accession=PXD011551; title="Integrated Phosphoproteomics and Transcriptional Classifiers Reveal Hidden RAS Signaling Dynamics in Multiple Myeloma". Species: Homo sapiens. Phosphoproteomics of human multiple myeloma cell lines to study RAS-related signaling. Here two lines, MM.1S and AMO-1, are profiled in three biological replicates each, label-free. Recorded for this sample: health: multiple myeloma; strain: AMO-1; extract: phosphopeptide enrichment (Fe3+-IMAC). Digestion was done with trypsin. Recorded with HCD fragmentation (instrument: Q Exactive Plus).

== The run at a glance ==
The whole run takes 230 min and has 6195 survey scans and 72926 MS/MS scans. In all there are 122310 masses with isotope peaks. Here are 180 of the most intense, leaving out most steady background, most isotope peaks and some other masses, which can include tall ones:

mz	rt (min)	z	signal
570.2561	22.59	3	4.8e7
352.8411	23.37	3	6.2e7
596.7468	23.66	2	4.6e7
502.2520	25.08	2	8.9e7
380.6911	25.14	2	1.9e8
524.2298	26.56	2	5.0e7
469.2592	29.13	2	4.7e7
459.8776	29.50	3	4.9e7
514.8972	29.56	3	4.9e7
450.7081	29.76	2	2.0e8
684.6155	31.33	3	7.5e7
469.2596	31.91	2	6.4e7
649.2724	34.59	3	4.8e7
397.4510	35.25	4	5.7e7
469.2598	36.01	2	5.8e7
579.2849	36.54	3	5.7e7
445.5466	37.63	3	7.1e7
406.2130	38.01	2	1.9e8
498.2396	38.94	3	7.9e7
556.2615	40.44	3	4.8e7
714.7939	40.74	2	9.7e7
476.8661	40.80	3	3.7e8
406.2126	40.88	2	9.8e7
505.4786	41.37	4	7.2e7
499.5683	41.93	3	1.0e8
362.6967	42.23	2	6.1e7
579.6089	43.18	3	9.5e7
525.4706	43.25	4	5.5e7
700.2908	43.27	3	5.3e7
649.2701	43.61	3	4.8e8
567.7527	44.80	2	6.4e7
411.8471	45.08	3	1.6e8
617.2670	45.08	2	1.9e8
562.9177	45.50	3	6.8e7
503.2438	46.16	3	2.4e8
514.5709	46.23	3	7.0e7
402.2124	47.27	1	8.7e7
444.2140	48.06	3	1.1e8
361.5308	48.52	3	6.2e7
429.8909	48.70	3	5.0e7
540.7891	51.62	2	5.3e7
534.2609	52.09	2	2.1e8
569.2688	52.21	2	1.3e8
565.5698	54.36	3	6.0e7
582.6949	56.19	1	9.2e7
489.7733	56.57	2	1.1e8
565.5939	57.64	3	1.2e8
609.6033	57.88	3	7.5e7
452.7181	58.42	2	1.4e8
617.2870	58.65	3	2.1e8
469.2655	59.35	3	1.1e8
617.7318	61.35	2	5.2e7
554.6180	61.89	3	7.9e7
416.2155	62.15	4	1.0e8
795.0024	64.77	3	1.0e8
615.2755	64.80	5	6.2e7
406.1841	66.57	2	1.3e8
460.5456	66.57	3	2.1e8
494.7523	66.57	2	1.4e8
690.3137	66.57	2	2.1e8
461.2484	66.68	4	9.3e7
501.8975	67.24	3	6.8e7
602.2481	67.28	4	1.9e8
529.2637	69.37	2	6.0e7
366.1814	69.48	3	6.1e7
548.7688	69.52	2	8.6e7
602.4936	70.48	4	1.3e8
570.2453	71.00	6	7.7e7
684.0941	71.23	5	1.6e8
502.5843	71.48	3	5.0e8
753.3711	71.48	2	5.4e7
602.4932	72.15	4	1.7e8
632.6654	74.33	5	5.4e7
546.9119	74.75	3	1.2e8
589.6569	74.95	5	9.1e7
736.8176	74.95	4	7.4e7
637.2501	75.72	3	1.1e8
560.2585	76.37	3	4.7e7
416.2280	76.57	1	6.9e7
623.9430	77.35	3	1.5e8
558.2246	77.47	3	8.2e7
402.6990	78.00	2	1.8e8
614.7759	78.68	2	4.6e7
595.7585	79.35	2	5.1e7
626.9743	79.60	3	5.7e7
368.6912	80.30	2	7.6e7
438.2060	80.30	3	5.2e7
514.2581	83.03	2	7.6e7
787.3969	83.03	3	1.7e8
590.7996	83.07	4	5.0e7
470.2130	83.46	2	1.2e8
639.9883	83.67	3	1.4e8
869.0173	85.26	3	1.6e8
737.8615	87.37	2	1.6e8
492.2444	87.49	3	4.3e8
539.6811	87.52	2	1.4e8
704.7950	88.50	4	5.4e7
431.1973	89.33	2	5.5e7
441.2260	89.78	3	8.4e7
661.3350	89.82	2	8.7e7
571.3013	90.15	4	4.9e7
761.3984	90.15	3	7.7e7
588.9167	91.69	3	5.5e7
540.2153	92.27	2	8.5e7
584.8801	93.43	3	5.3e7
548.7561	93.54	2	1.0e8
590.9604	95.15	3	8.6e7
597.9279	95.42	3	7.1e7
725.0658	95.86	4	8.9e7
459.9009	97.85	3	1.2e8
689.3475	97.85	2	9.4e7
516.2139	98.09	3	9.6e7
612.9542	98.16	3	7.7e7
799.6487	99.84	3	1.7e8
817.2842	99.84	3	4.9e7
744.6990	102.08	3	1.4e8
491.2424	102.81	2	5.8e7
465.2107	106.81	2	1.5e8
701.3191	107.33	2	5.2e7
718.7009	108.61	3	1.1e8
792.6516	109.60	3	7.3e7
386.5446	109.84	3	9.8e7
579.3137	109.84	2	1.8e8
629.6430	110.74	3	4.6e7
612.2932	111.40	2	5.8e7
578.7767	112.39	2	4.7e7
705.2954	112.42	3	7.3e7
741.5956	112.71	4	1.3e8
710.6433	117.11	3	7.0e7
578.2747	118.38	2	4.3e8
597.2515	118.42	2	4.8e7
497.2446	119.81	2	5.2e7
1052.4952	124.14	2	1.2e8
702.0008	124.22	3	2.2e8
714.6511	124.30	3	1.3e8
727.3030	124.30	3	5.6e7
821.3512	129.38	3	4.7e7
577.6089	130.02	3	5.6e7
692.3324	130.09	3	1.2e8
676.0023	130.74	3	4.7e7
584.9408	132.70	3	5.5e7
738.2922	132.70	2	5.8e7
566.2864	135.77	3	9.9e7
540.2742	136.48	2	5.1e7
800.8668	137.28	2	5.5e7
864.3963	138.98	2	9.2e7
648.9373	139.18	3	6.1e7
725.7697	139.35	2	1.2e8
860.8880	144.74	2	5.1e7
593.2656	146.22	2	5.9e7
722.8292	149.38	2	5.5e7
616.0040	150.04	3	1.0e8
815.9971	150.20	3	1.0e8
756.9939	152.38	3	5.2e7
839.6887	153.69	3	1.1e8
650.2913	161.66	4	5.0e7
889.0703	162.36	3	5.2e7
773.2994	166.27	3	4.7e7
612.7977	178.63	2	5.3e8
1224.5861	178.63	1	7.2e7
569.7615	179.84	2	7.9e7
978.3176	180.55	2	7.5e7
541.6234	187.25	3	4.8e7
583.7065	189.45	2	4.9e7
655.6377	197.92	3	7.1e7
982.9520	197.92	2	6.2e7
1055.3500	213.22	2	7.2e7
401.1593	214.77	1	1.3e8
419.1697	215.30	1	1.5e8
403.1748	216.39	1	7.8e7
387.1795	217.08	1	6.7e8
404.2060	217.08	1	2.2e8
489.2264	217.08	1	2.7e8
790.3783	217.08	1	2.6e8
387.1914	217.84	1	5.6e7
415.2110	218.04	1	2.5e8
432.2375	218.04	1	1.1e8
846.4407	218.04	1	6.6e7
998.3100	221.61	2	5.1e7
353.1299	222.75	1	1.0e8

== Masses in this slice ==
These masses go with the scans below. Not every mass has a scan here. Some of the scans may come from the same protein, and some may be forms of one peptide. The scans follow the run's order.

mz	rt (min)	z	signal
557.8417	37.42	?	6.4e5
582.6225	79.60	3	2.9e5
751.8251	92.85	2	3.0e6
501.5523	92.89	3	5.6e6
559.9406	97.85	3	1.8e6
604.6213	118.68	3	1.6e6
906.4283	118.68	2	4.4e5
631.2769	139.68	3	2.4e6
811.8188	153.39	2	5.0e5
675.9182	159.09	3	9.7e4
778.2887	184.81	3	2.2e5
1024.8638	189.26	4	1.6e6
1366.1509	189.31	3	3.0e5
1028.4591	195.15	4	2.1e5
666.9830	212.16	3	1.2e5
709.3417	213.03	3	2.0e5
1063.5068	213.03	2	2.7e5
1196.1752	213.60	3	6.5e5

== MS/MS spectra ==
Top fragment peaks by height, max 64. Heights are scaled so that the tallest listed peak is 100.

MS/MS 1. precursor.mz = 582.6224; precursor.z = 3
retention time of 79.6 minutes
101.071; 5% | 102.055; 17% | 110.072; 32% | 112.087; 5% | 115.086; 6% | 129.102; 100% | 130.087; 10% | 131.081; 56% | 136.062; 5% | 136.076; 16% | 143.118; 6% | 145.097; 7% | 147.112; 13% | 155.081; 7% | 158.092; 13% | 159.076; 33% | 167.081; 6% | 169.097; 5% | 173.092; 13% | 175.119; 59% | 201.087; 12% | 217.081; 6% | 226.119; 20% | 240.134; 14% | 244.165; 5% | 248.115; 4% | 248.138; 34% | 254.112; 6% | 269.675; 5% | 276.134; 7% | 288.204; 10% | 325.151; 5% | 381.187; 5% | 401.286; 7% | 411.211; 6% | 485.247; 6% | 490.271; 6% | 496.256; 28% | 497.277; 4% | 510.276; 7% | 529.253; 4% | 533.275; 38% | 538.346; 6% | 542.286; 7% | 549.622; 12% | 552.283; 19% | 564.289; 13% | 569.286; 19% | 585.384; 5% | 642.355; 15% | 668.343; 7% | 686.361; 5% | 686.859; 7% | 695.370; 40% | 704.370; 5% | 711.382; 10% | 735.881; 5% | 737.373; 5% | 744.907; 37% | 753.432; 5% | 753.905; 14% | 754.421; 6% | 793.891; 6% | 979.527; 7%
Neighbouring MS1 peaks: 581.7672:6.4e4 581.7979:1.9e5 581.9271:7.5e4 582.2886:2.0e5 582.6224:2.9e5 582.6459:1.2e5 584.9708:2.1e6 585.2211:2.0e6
Ions assigned:
y1 +R	175.119
y2 +I	288.204
y3 +L	401.286
y4 +H	538.346
y4^2	269.675
y6 +TN	753.432
y8 +PE	979.527
y8^2	490.271
y14^2	793.891
b2 +SA	159.076
y1-NH3	158.092
y13-H3PO4^2	695.370
y14-H3PO4^2	744.907
b3-H2O	240.134
b8-H3PO4	668.343
a2	131.081
prec-H3PO4^3	549.622
Imm-E	102.055
Imm-H	110.072
Imm-R-NH3	112.087
Interpretation: SAVGARGS(+79.97)PETNHLIR picked at isotope +1, probability 95%
From: Cell division cycle-associated protein 2 (CDCA2, Q69YH5)

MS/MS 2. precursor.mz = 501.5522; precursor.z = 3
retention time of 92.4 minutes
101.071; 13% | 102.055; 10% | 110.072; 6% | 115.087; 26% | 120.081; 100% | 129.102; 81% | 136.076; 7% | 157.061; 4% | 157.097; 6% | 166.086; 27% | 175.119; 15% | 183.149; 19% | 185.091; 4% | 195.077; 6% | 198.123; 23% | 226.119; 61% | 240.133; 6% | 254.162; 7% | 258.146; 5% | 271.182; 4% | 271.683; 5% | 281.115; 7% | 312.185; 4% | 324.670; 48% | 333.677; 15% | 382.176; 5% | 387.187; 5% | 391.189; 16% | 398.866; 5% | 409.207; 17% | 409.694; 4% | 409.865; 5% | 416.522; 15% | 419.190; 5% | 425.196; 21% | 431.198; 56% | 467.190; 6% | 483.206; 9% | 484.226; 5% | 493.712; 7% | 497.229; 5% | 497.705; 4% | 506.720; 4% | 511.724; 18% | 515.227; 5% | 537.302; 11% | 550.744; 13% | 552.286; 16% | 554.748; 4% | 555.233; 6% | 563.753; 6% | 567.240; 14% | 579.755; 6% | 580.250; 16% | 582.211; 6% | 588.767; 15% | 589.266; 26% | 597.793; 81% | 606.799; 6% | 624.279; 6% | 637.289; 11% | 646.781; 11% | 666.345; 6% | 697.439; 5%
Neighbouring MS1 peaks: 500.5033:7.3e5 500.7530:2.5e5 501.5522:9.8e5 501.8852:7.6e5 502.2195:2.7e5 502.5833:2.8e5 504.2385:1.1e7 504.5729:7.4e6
Ions assigned:
y1 +F	166.086
y2 +D	281.115
y3 +K	409.207
y4 +K	537.302
y5 +E	666.345
y5^2	333.677
y6^2 +D	391.189
y5-H2O^2	324.670
a2	183.149
Imm-Q	101.071
Imm-E	102.055
Imm-F	120.081
Interpretation: LPQTS(+79.97)DDEKKDF, probability 75%; alternatively LPQT(+79.97)SDDEKKDF, probability 25%
From: SRA stem-loop-interacting RNA-binding protein, mitochondrial (SLIRP, Q9GZT3)

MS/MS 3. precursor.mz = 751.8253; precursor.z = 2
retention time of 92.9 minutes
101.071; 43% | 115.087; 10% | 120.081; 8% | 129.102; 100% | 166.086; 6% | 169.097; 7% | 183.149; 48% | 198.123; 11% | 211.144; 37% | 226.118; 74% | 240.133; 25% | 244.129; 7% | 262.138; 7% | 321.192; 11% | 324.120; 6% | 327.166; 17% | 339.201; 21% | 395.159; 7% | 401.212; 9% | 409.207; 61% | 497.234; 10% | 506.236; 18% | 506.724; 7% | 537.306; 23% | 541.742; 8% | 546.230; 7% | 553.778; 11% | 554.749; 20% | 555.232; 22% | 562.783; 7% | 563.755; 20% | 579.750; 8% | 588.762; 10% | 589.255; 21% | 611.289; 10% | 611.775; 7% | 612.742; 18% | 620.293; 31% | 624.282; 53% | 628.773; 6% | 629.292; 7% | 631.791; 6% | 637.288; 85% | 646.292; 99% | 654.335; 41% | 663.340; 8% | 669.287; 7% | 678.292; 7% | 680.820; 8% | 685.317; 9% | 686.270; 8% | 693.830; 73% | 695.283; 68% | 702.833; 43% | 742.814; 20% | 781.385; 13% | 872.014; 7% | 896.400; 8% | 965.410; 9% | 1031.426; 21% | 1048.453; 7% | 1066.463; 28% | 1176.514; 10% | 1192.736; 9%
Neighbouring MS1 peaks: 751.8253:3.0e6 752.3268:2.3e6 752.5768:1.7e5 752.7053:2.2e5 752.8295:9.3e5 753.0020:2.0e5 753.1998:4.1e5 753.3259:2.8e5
Ions assigned:
y1 +F	166.086
y3 +KD	409.207
y4 +K	537.306
y6 +DE	781.385
y7 +D	896.400
y11^2	695.283
b2 +LP	211.144
b3 +Q	339.201
b10^2	611.775
b11^2 +D	669.287
y8-H3PO4	965.410
y9-H3PO4	1066.463
y11-H3PO4^2	646.292
y11-H2O^2	686.270
b3-H2O	321.192
b10-H3PO4^2	562.783
b11-H3PO4^2	620.293
a2	183.149
prec-H3PO4^2	702.833
prec-H2O^2	742.814
int. PQT	327.166
Imm-Q	101.071
Imm-F	120.081
Interpretation: LPQTS(+79.97)DDEKKDF, probability 75%; alternatively LPQT(+79.97)SDDEKKDF, probability 25%
From: SRA stem-loop-interacting RNA-binding protein, mitochondrial (SLIRP, Q9GZT3)

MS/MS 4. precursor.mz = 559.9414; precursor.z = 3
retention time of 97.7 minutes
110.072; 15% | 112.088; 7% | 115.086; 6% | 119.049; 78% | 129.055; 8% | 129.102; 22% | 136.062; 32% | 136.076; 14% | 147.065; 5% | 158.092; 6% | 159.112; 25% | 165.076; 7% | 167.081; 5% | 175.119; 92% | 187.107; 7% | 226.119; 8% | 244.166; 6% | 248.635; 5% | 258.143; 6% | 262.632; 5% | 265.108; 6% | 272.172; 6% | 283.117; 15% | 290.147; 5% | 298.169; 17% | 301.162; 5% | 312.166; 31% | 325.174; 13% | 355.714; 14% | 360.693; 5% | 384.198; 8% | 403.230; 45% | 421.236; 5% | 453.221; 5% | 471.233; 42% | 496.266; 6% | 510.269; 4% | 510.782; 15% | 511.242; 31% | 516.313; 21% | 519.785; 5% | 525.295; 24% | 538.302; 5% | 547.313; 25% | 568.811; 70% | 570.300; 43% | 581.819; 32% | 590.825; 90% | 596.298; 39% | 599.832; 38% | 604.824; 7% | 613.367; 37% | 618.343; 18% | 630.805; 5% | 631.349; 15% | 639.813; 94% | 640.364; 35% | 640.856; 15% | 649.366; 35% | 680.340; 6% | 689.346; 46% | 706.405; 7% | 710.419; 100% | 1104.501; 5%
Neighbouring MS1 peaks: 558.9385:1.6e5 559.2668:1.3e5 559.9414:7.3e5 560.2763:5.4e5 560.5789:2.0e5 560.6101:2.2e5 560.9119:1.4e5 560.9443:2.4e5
Ions assigned: nothing assigned
Interpretation: not identified

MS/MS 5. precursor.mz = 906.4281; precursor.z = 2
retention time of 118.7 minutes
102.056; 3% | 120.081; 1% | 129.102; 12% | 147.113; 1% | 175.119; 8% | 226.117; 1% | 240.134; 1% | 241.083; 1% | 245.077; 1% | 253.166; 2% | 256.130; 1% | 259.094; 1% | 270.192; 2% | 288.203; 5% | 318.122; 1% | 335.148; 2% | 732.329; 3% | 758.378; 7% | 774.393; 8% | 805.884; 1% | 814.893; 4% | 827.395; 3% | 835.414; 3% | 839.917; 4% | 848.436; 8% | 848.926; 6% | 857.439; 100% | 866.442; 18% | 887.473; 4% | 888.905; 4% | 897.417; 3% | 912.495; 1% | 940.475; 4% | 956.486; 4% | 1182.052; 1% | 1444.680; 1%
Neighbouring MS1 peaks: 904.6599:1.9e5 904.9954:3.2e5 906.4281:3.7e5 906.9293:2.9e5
Ions assigned:
y1 +R	175.119
y2 +C(+57.02)	335.148
y6	774.393
y7 +L	887.473
b2 +LR	270.192
b7	758.378
y2-NH3	318.122
y8-H3PO4	956.486
y13-H3PO4	1444.680
b2-NH3	253.166
b8-H3PO4	827.395
b9-H3PO4	940.475
prec-H3PO4^2	857.439
prec-H2O^2	897.417
int. PQ	226.117
Interpretation: LRGQSTDS(+79.97)LPQTIC(+57.02)R, probability 90%
From: FERM domain-containing protein 6 (FRMD6, Q96NE9)

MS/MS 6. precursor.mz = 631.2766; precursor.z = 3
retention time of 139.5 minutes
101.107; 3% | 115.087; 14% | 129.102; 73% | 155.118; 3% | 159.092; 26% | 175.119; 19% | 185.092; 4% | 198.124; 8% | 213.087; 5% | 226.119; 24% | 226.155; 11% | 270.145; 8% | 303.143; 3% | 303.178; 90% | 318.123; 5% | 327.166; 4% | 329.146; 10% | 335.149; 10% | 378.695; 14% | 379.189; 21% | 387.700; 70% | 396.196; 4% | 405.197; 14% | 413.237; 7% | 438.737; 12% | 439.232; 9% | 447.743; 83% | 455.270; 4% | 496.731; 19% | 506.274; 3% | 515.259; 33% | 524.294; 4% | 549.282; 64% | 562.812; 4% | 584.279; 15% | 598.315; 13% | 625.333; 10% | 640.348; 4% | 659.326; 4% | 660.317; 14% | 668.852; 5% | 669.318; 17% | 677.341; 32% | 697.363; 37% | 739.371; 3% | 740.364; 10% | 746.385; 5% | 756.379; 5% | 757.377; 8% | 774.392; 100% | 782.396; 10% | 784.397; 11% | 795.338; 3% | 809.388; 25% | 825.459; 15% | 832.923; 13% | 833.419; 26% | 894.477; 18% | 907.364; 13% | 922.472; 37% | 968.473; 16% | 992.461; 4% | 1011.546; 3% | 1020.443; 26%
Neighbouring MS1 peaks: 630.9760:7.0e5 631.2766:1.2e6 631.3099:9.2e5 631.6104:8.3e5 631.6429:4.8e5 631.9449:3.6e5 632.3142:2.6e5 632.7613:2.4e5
Relative to scan 5, this peptide measures about 79.97 Da heavier. Recurring here: scan 5's y1, y2 and y6.
Ions assigned:
y1 +R	175.119
y2 +C(+57.02)	335.149
y4 +TI	549.282
y5 +Q	677.341
y6 +P	774.392
y6^2	387.700
b4	455.270
y2-NH3	318.123
y5-H2O	659.326
y5-NH3	660.317
y6-H2O	756.379
y6-H2O^2	378.695
y6-NH3^2	379.189
b5-H3PO4	524.294
b7-H3PO4	740.364
b8-H3PO4	907.364
b9-H3PO4	1020.443
int. PQT	327.166
Interpretation: LRGQS(+79.97)TDS(+79.97)LPQTIC(+57.02)R, probability 70%; alternatively LRGQST(+79.97)DS(+79.97)LPQTIC(+57.02)R, probability 30%
From: FERM domain-containing protein 6 (FRMD6, Q96NE9)

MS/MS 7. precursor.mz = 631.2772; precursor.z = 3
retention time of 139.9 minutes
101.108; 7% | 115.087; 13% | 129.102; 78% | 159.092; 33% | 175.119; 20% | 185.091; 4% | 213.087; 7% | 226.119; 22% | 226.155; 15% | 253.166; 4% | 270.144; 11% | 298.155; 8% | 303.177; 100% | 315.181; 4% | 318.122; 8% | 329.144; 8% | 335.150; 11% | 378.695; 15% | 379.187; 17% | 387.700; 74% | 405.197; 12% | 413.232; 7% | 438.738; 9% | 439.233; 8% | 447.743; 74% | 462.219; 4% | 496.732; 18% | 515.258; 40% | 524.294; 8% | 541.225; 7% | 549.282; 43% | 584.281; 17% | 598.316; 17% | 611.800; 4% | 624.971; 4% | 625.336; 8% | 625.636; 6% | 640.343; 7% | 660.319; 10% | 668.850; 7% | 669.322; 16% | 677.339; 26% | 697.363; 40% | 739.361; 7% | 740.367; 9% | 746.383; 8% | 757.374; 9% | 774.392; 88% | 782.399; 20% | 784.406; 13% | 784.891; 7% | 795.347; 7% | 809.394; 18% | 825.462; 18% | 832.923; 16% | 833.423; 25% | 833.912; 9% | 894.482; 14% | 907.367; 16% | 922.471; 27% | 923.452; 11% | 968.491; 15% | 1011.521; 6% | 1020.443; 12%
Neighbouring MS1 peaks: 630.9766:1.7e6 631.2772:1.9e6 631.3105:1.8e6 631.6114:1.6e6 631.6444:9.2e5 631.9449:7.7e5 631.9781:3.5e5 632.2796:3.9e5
Compared with scan 5, the neutral mass is about 79.97 Da heavier. Recurring here: that scan's y1, y2 and y6.
Ions assigned:
y1 +R	175.119
y2 +C(+57.02)	335.150
y4 +TI	549.282
y5 +Q	677.339
y6 +P	774.392
y6^2	387.700
y2-NH3	318.122
y5-NH3	660.319
y6-H2O^2	378.695
y6-NH3^2	379.187
b2-NH3	253.166
b5-H3PO4	524.294
b6-H3PO4	625.336
b7-H3PO4	740.367
b8-H3PO4	907.367
b9-H3PO4	1020.443
Interpretation: LRGQS(+79.97)TDS(+79.97)LPQTIC(+57.02)R, probability 70%; alternatively LRGQST(+79.97)DS(+79.97)LPQTIC(+57.02)R, probability 30%
From: FERM domain-containing protein 6 (FRMD6, Q96NE9)

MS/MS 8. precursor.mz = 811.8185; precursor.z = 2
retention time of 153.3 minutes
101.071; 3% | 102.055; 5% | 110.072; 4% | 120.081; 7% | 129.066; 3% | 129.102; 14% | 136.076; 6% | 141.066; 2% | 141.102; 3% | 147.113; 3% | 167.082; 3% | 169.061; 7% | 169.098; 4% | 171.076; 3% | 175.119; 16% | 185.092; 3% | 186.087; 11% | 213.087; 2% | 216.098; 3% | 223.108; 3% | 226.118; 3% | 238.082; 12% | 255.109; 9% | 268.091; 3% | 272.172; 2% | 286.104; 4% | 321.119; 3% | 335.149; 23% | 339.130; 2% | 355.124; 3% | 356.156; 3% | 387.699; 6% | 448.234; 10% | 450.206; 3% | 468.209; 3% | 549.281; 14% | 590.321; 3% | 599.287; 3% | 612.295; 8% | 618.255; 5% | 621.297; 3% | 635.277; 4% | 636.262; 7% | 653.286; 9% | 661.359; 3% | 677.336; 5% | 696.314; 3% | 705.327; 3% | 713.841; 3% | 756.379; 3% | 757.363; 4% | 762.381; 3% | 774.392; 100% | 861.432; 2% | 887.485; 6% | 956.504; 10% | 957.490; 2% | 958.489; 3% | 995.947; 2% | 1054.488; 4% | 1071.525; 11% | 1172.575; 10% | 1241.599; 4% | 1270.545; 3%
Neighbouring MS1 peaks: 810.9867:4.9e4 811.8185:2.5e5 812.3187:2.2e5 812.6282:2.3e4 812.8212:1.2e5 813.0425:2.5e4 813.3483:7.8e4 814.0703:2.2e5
Against scan 5, the neutral mass is about 189.22 Da lighter. Recurring here: scan 5's y1, y2 and y6.
Ions assigned:
y1 +R	175.119
y2 +C(+57.02)	335.149
y3 +I	448.234
y4 +T	549.281
y5 +Q	677.336
y6 +P	774.392
y6^2	387.699
y10	1270.545
b2 +GQ	186.087
y6-H2O	756.379
y6-NH3	757.363
y8-H3PO4	956.504
y9-H3PO4	1071.525
y10-H3PO4	1172.575
b2-NH3	169.061
b3-H3PO4	255.109
b4-H3PO4	356.156
int. PQ	226.118
Imm-Q	101.071
Interpretation: GQS(+79.97)TDS(+79.97)LPQTIC(+57.02)R, probability 99%
From: FERM domain-containing protein 6 (FRMD6, Q96NE9)

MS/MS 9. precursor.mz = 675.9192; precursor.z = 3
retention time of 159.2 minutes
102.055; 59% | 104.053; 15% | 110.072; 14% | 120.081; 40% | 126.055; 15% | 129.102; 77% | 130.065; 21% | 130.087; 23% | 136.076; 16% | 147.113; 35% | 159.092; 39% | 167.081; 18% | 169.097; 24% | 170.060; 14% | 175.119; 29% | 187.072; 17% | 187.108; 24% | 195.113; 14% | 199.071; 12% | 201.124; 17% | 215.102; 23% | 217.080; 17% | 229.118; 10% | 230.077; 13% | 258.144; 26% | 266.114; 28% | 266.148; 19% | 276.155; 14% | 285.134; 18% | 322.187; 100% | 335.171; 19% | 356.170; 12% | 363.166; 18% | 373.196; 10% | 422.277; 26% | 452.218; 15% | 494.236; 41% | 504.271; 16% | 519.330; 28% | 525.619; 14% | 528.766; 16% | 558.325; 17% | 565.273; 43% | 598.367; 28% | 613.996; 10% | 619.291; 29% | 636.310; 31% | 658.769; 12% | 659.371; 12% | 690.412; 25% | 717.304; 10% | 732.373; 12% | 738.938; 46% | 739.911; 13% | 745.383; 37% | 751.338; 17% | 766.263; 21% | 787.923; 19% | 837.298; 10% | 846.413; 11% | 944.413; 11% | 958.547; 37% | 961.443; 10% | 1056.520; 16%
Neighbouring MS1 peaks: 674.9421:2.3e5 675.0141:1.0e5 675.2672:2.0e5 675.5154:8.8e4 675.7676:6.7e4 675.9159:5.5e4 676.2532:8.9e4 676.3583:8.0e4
Ions assigned:
y1 +R	175.119
y2 +F	322.187
y4 +GD	494.236
y5 +A	565.273
y6 +A	636.310
y7 +D	751.338
b2 +VD	215.102
a2	187.108
Imm-E	102.055
Imm-F	120.081
Interpretation: VDSEGDFS(+79.97)ENDDAAGDFR, probability 65%; alternatively VDS(+79.97)EGDFSENDDAAGDFR, probability 25%
From: A-kinase anchor protein 8 (AKAP8, O43823)

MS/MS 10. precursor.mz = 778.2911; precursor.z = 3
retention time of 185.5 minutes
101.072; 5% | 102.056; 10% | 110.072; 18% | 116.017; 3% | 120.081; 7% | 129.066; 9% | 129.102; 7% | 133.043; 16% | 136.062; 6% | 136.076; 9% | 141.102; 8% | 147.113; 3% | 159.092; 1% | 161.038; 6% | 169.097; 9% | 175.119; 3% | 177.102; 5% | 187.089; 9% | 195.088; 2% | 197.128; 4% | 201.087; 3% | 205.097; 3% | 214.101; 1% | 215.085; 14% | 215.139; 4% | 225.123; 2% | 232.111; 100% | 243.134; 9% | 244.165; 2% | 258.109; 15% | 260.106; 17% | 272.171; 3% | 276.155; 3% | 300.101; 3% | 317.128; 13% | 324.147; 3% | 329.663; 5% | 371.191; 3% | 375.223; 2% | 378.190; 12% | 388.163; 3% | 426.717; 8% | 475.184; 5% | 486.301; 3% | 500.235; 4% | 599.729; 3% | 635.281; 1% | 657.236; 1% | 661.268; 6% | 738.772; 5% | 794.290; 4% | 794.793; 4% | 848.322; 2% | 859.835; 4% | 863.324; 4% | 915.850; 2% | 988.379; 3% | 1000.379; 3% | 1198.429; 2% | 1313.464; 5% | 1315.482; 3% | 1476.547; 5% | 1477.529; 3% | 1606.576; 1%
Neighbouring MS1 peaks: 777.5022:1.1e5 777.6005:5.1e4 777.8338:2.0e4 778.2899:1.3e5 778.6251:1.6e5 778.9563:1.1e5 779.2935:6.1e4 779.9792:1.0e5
Ions assigned:
y4	475.184
y5 +W	661.268
y7 +SD	863.324
y8 +H	1000.379
b2 +C(+57.02)V	260.106
b3 +G	317.128
b4 +A	388.163
y10-H3PO4	1198.429
y10-H3PO4^2	599.729
y11-H3PO4	1313.464
y11-H3PO4^2	657.236
y12-H3PO4	1476.547
y12-H3PO4^2	738.772
y14-H3PO4^2	859.835
y17-H3PO4^2	988.379
a1	133.043
a2	232.111
int. GA-CO	101.072
int. GA	129.066
int. GF-CO	177.102
int. HG	195.088
int. AE	201.087
int. GF	205.097
int. EL-CO	215.139
int. EL-H2O	225.123
int. EL	243.134
int. GAE	258.109
int. GAEL	371.191
Imm-E	102.056
Imm-H	110.072
Imm-F	120.081
Imm-Y	136.076
Imm-W	159.092
Interpretation: C(+57.02)VGAELEYDS(+79.97)EHSDWHGFD, probability 99%
From: Adipose-secreted signaling protein (ADISSP, Q9GZN8)

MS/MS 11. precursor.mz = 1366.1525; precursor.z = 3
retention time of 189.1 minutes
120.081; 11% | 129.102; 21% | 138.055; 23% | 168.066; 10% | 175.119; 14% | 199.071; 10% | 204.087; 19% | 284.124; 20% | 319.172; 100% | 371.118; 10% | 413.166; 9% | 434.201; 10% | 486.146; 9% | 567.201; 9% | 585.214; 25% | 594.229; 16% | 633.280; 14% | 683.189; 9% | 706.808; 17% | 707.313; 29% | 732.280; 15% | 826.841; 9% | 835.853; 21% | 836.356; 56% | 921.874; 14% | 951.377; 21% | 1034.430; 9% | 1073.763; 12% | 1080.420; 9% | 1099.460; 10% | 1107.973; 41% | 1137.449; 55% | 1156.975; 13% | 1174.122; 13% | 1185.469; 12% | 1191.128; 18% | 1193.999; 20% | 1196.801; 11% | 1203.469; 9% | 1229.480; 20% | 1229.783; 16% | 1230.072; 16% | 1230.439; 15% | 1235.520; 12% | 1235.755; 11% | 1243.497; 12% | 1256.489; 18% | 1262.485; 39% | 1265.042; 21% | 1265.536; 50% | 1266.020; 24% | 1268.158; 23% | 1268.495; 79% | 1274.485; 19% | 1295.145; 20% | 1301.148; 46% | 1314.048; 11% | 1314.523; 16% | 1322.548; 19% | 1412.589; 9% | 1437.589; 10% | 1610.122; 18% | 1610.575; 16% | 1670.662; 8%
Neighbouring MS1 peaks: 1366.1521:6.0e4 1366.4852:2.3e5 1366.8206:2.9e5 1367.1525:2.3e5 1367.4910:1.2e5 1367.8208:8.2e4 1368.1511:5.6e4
Ions assigned:
y1 +R	175.119
y3 +SG	319.172
y4 +D	434.201
y5 +C(+57.02)	594.229
y6 +L	707.313
y7 +E	836.356
y8 +D	951.377
y9 +E	1080.420
y10 +G	1137.449
y11 +K	1265.536
y11^2	633.280
y12 +F	1412.589
y12^2	706.808
y14^2 +EE	835.853
y16^2 +GD	921.874
y19^2 +FRS(+79.97)	1156.975
b6	683.189
y14-H2O^2	826.841
y18-H3PO4^2	1034.430
y19-H3PO4^2	1107.973
y21-H3PO4^2	1193.999
y23-H3PO4^2	1265.042
y24-H3PO4^2	1322.548
b3-H3PO4	284.124
b4-H3PO4	413.166
b6-H3PO4	585.214
b7-H3PO4	732.280
Imm-F	120.081
Interpretation: VDS(+79.97)EGDFS(+79.97)ENDDAAGDFRS(+79.97)GDEEFKGEDELC(+57.02)DSGR, probability 95%
From: A-kinase anchor protein 8 (AKAP8, O43823)

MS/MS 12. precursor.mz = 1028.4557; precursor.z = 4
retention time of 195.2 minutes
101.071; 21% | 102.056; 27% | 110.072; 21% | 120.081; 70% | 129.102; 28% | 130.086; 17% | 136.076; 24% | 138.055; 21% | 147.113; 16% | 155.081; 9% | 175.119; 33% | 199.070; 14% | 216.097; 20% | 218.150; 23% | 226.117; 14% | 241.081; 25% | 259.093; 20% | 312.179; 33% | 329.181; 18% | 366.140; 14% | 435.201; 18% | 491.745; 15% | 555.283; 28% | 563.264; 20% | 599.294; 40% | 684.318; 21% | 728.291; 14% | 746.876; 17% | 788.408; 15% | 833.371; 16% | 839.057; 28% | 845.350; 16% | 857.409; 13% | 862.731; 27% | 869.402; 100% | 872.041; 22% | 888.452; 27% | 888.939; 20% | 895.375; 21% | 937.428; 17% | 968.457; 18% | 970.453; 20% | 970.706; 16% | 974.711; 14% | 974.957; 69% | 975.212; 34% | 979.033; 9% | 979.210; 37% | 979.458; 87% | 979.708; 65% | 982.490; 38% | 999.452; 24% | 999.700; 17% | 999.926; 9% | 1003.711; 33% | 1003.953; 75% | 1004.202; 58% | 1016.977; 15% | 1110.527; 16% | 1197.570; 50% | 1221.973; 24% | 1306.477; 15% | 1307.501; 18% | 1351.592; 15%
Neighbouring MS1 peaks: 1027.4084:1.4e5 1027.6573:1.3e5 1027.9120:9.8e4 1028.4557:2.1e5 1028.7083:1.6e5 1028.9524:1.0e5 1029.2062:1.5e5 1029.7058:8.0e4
Ions assigned:
y1 +R	175.119
y2 +H	312.179
y4 +GW	555.283
y5 +E	684.318
y7 +GQ	869.402
y7^2	435.201
y8 +L	982.490
y8^2	491.745
y9 +Q	1110.527
y10 +S	1197.570
y10^2	599.294
b15^3	563.264
b16^2 +W	937.428
b22^3	872.041
b14-H3PO4^2	746.876
b16-H3PO4^2	888.452
b18-H3PO4^2	1016.977
b24-H3PO4^2	1351.592
prec-H3PO4^4	1003.711
int. LSQ	329.181
Imm-Q	101.071
Imm-E	102.056
Imm-H	110.072
prec-H3PO4^4 13C	1003.953
prec-H3PO4^4 13C2	1004.202
Interpretation: S(+79.97)ASQDRLEEVAAPRPWPC(+57.02)S(+79.97)TSQDALSQLGQEGWHR picked at isotope +1, probability 20%; alternatively S(+79.97)ASQDRLEEVAAPRPWPC(+57.02)STS(+79.97)QDALSQLGQEGWHR picked at isotope +1, probability 20%; alternatively SAS(+79.97)QDRLEEVAAPRPWPC(+57.02)S(+79.97)TSQDALSQLGQEGWHR picked at isotope +1, probability 15%; alternatively SAS(+79.97)QDRLEEVAAPRPWPC(+57.02)STS(+79.97)QDALSQLGQEGWHR picked at isotope +1, probability 15%; alternatively none of these, probability 30%
From: Rho GTPase-activating protein 23 (ARHGAP23, Q9P227), if the peptide is right

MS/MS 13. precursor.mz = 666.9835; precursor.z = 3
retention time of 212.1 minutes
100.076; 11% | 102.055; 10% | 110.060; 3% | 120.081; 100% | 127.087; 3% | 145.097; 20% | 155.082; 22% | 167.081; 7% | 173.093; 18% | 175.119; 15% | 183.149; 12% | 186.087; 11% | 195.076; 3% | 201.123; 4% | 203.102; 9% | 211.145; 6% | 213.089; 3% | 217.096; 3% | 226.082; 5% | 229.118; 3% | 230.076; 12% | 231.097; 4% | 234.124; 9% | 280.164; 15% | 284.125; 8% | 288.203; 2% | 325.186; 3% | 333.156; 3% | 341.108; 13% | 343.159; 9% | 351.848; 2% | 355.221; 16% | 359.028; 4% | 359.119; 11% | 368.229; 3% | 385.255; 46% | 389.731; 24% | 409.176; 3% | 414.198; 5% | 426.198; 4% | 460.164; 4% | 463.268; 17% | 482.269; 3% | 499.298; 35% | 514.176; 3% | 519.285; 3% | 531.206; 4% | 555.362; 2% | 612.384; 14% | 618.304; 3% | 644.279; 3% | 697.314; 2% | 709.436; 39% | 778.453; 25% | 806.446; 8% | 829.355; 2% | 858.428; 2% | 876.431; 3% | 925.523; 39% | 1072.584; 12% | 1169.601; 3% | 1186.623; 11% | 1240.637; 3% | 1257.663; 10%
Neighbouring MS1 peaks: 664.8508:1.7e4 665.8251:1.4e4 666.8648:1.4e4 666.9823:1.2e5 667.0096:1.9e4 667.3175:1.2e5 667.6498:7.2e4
Ions assigned:
y1 +R	175.119
y2 +I	288.203
y3 +P	385.255
y4 +N	499.298
y5 +L	612.384
y6 +P	709.436
y6^2	355.221
y7 +S(+79.97)	876.431
b2 +AT	173.093
b5 +END	531.206
y3-NH3	368.229
y4-NH3	482.269
y7-H3PO4	778.453
y7-H2O	858.428
y7-H3PO4^2	389.731
y8-H3PO4	925.523
y8-H3PO4^2	463.268
y9-H3PO4	1072.584
y10-H3PO4	1186.623
y11-H3PO4	1257.663
b2-H2O	155.082
b3-H2O	284.125
b5-NH3	514.176
b7-H2O	697.314
a2	145.097
int. PL-CO	183.149
int. AN	186.087
int. DI-CO	201.123
int. TE-CO	203.102
int. PL	211.145
int. DI	229.118
int. ND	230.076
int. TE	231.097
int. PLN	325.186
int. ANF	333.156
int. END-H2O	341.108
int. NDI	343.159
int. END	359.119
int. NDIA	414.198
int. TEND	460.164
Imm-E	102.055
Imm-F	120.081
Interpretation: ATENDIANFFS(+79.97)PLNPIR, probability 99%
From: Heterogeneous nuclear ribonucleoprotein H3 (HNRNPH3, P31942)

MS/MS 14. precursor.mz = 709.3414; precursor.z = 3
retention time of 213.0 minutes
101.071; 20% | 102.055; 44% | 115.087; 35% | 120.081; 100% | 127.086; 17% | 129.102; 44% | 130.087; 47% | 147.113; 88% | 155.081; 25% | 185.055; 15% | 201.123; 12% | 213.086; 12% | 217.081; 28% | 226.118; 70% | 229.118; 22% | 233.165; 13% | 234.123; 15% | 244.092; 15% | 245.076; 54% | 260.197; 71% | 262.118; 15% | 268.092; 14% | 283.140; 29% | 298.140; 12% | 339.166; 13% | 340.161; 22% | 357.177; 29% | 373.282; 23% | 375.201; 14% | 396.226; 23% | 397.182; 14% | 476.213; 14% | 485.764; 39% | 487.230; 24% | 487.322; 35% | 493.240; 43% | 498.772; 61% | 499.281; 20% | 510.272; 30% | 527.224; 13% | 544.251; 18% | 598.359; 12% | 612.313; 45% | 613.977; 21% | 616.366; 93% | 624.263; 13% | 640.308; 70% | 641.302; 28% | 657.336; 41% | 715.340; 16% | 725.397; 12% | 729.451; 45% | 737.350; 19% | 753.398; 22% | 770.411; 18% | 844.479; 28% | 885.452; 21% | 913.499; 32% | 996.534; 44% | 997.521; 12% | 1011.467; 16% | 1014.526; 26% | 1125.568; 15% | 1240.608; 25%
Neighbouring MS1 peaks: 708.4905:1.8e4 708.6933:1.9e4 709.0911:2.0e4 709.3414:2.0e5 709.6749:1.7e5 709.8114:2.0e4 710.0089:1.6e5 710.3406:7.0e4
Ions assigned:
y1 +K	147.113
y2 +L	260.197
y3 +L	373.282
y4 +N	487.322
y5 +E	616.366
y6 +I	729.451
y7 +D	844.479
y8 +S(+79.97)	1011.467
b4	396.226
b5 +N	510.272
b6 +F	657.336
b7 +I	770.411
b8 +D	885.452
y1-H2O	129.102
y1-NH3	130.087
y5-H2O	598.359
y8-H3PO4	913.499
b5-NH3	493.240
b6-NH3	640.308
b7-NH3	753.398
int. GP-CO	127.086
int. GP	155.081
int. ID-CO	201.123
int. DE-CO	217.081
int. PQ	226.118
int. ID	229.118
int. NF-CO	234.123
int. EN	244.092
int. DE	245.076
int. NF	262.118
int. GPQ	283.140
int. IEN-H2O	339.166
int. PQN	340.161
int. IEN	357.177
int. NFI	375.201
int. GPQN	397.182
int. PQNF	487.230
int. PQNFID	715.340
Imm-Q	101.071
Imm-E	102.055
Imm-F	120.081
Interpretation: LGPQNFIDETS(+79.97)DIENLLK, probability 90%; alternatively LGPQNFIDET(+79.97)SDIENLLK, probability 5%
From: Ribosome biogenesis protein BMS1 homolog (BMS1, Q14692)

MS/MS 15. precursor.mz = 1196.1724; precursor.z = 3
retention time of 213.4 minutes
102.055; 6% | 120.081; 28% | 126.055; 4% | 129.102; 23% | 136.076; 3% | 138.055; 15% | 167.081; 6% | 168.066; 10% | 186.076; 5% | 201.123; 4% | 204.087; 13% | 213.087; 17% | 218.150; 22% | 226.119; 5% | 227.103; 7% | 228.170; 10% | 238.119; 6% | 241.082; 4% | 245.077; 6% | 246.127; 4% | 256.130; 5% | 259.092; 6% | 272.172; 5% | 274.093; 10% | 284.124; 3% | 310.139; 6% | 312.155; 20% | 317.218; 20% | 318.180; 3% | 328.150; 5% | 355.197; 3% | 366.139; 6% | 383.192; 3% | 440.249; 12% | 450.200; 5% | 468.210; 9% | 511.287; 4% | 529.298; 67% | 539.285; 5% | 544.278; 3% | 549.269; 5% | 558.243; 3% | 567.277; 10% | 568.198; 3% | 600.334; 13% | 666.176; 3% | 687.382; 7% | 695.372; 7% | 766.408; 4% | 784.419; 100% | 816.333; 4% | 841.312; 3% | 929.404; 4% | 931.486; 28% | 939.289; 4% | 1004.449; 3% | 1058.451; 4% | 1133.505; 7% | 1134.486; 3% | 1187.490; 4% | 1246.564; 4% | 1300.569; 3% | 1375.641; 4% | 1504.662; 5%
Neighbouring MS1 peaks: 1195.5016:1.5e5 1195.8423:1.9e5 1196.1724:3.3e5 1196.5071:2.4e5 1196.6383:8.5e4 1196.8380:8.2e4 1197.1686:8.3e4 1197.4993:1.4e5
Ions assigned:
y2 +KA	218.150
y3 +V	317.218
y5 +PD	529.298
y6 +A	600.334
y8 +PS	784.419
y9 +F	931.486
b3 +IGF	318.180
b5 +PE	544.278
b9	1004.449
b10 +E	1133.505
b12 +LE	1375.641
b13 +E	1504.662
y2-NH3	201.123
y5-H2O	511.287
y8-H2O	766.408
int. PD	213.087
int. PE	227.103
int. VK	228.170
int. PSA-H2O	238.119
int. EE-H2O	241.082
int. PSA	256.130
int. EE	259.092
int. APD	284.124
int. PET-H2O	310.139
int. PDV	312.155
int. PET	328.150
int. APDV	383.192
int. PDVK	440.249
int. PSAPD	468.210
int. PETTE	558.243
int. PSAPDV	567.277
Imm-E	102.055
Imm-F	120.081
Interpretation: IGFPETTEEELEEIAS(+79.97)ENS(+79.97)DC(+57.02)IFPSAPDVKA picked at isotope +2, probability 85%; alternatively IGFPETTEEELEEIAS(+79.97)EN(+0.98)S(+79.97)DC(+57.02)IFPSAPDVKA picked at isotope +1, probability 5%
From: Serine-threonine kinase receptor-associated protein (STRAP, Q9Y3F4)

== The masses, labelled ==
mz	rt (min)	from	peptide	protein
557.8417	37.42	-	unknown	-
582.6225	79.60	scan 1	SAVGARGS(+79.97)PETNHLIR picked at isotope +1	CDCA2
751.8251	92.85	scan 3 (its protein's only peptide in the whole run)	LPQTS(+79.97)DDEKKDF (site uncertain)	SLIRP (rests on one peptide)
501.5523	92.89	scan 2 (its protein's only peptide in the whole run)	LPQTS(+79.97)DDEKKDF (site uncertain)	SLIRP (rests on one peptide)
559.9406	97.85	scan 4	unknown	-
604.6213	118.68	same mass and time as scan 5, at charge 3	LRGQSTDS(+79.97)LPQTIC(+57.02)R	FRMD6
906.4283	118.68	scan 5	LRGQSTDS(+79.97)LPQTIC(+57.02)R	FRMD6
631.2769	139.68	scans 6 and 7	LRGQS(+79.97)TDS(+79.97)LPQTIC(+57.02)R (site uncertain)	FRMD6
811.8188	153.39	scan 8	GQS(+79.97)TDS(+79.97)LPQTIC(+57.02)R	FRMD6
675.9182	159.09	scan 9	VDSEGDFS(+79.97)ENDDAAGDFR (site uncertain)	AKAP8
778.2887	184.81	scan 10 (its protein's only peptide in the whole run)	C(+57.02)VGAELEYDS(+79.97)EHSDWHGFD	ADISSP (rests on one peptide)
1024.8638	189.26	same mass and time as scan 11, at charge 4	VDS(+79.97)EGDFS(+79.97)ENDDAAGDFRS(+79.97)GDEEFKGEDELC(+57.02)DSGR	AKAP8
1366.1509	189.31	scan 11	VDS(+79.97)EGDFS(+79.97)ENDDAAGDFRS(+79.97)GDEEFKGEDELC(+57.02)DSGR	AKAP8
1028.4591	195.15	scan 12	S(+79.97)ASQDRLEEVAAPRPWPC(+57.02)S(+79.97)TSQDALSQLGQEGWHR picked at isotope +1 (only a guess)	ARHGAP23, if the peptide is right
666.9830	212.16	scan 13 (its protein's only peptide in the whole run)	ATENDIANFFS(+79.97)PLNPIR	HNRNPH3 (rests on one peptide)
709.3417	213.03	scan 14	LGPQNFIDETS(+79.97)DIENLLK (site uncertain)	BMS1
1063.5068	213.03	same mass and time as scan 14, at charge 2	LGPQNFIDETS(+79.97)DIENLLK (site uncertain)	BMS1
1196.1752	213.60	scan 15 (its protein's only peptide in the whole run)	IGFPETTEEELEEIAS(+79.97)ENS(+79.97)DC(+57.02)IFPSAPDVKA picked at isotope +2	STRAP (rests on one peptide)

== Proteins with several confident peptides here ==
- Scans 5, 6, 7 and 8: 2 peptides of FERM domain-containing protein 6 (FRMD6, Q96NE9). These scans cover residues 518-532 of its 622 residues.
- Scans 9 and 11: 2 peptides of A-kinase anchor protein 8 (AKAP8, O43823). These scans cover residues 321-355 of its 692 residues.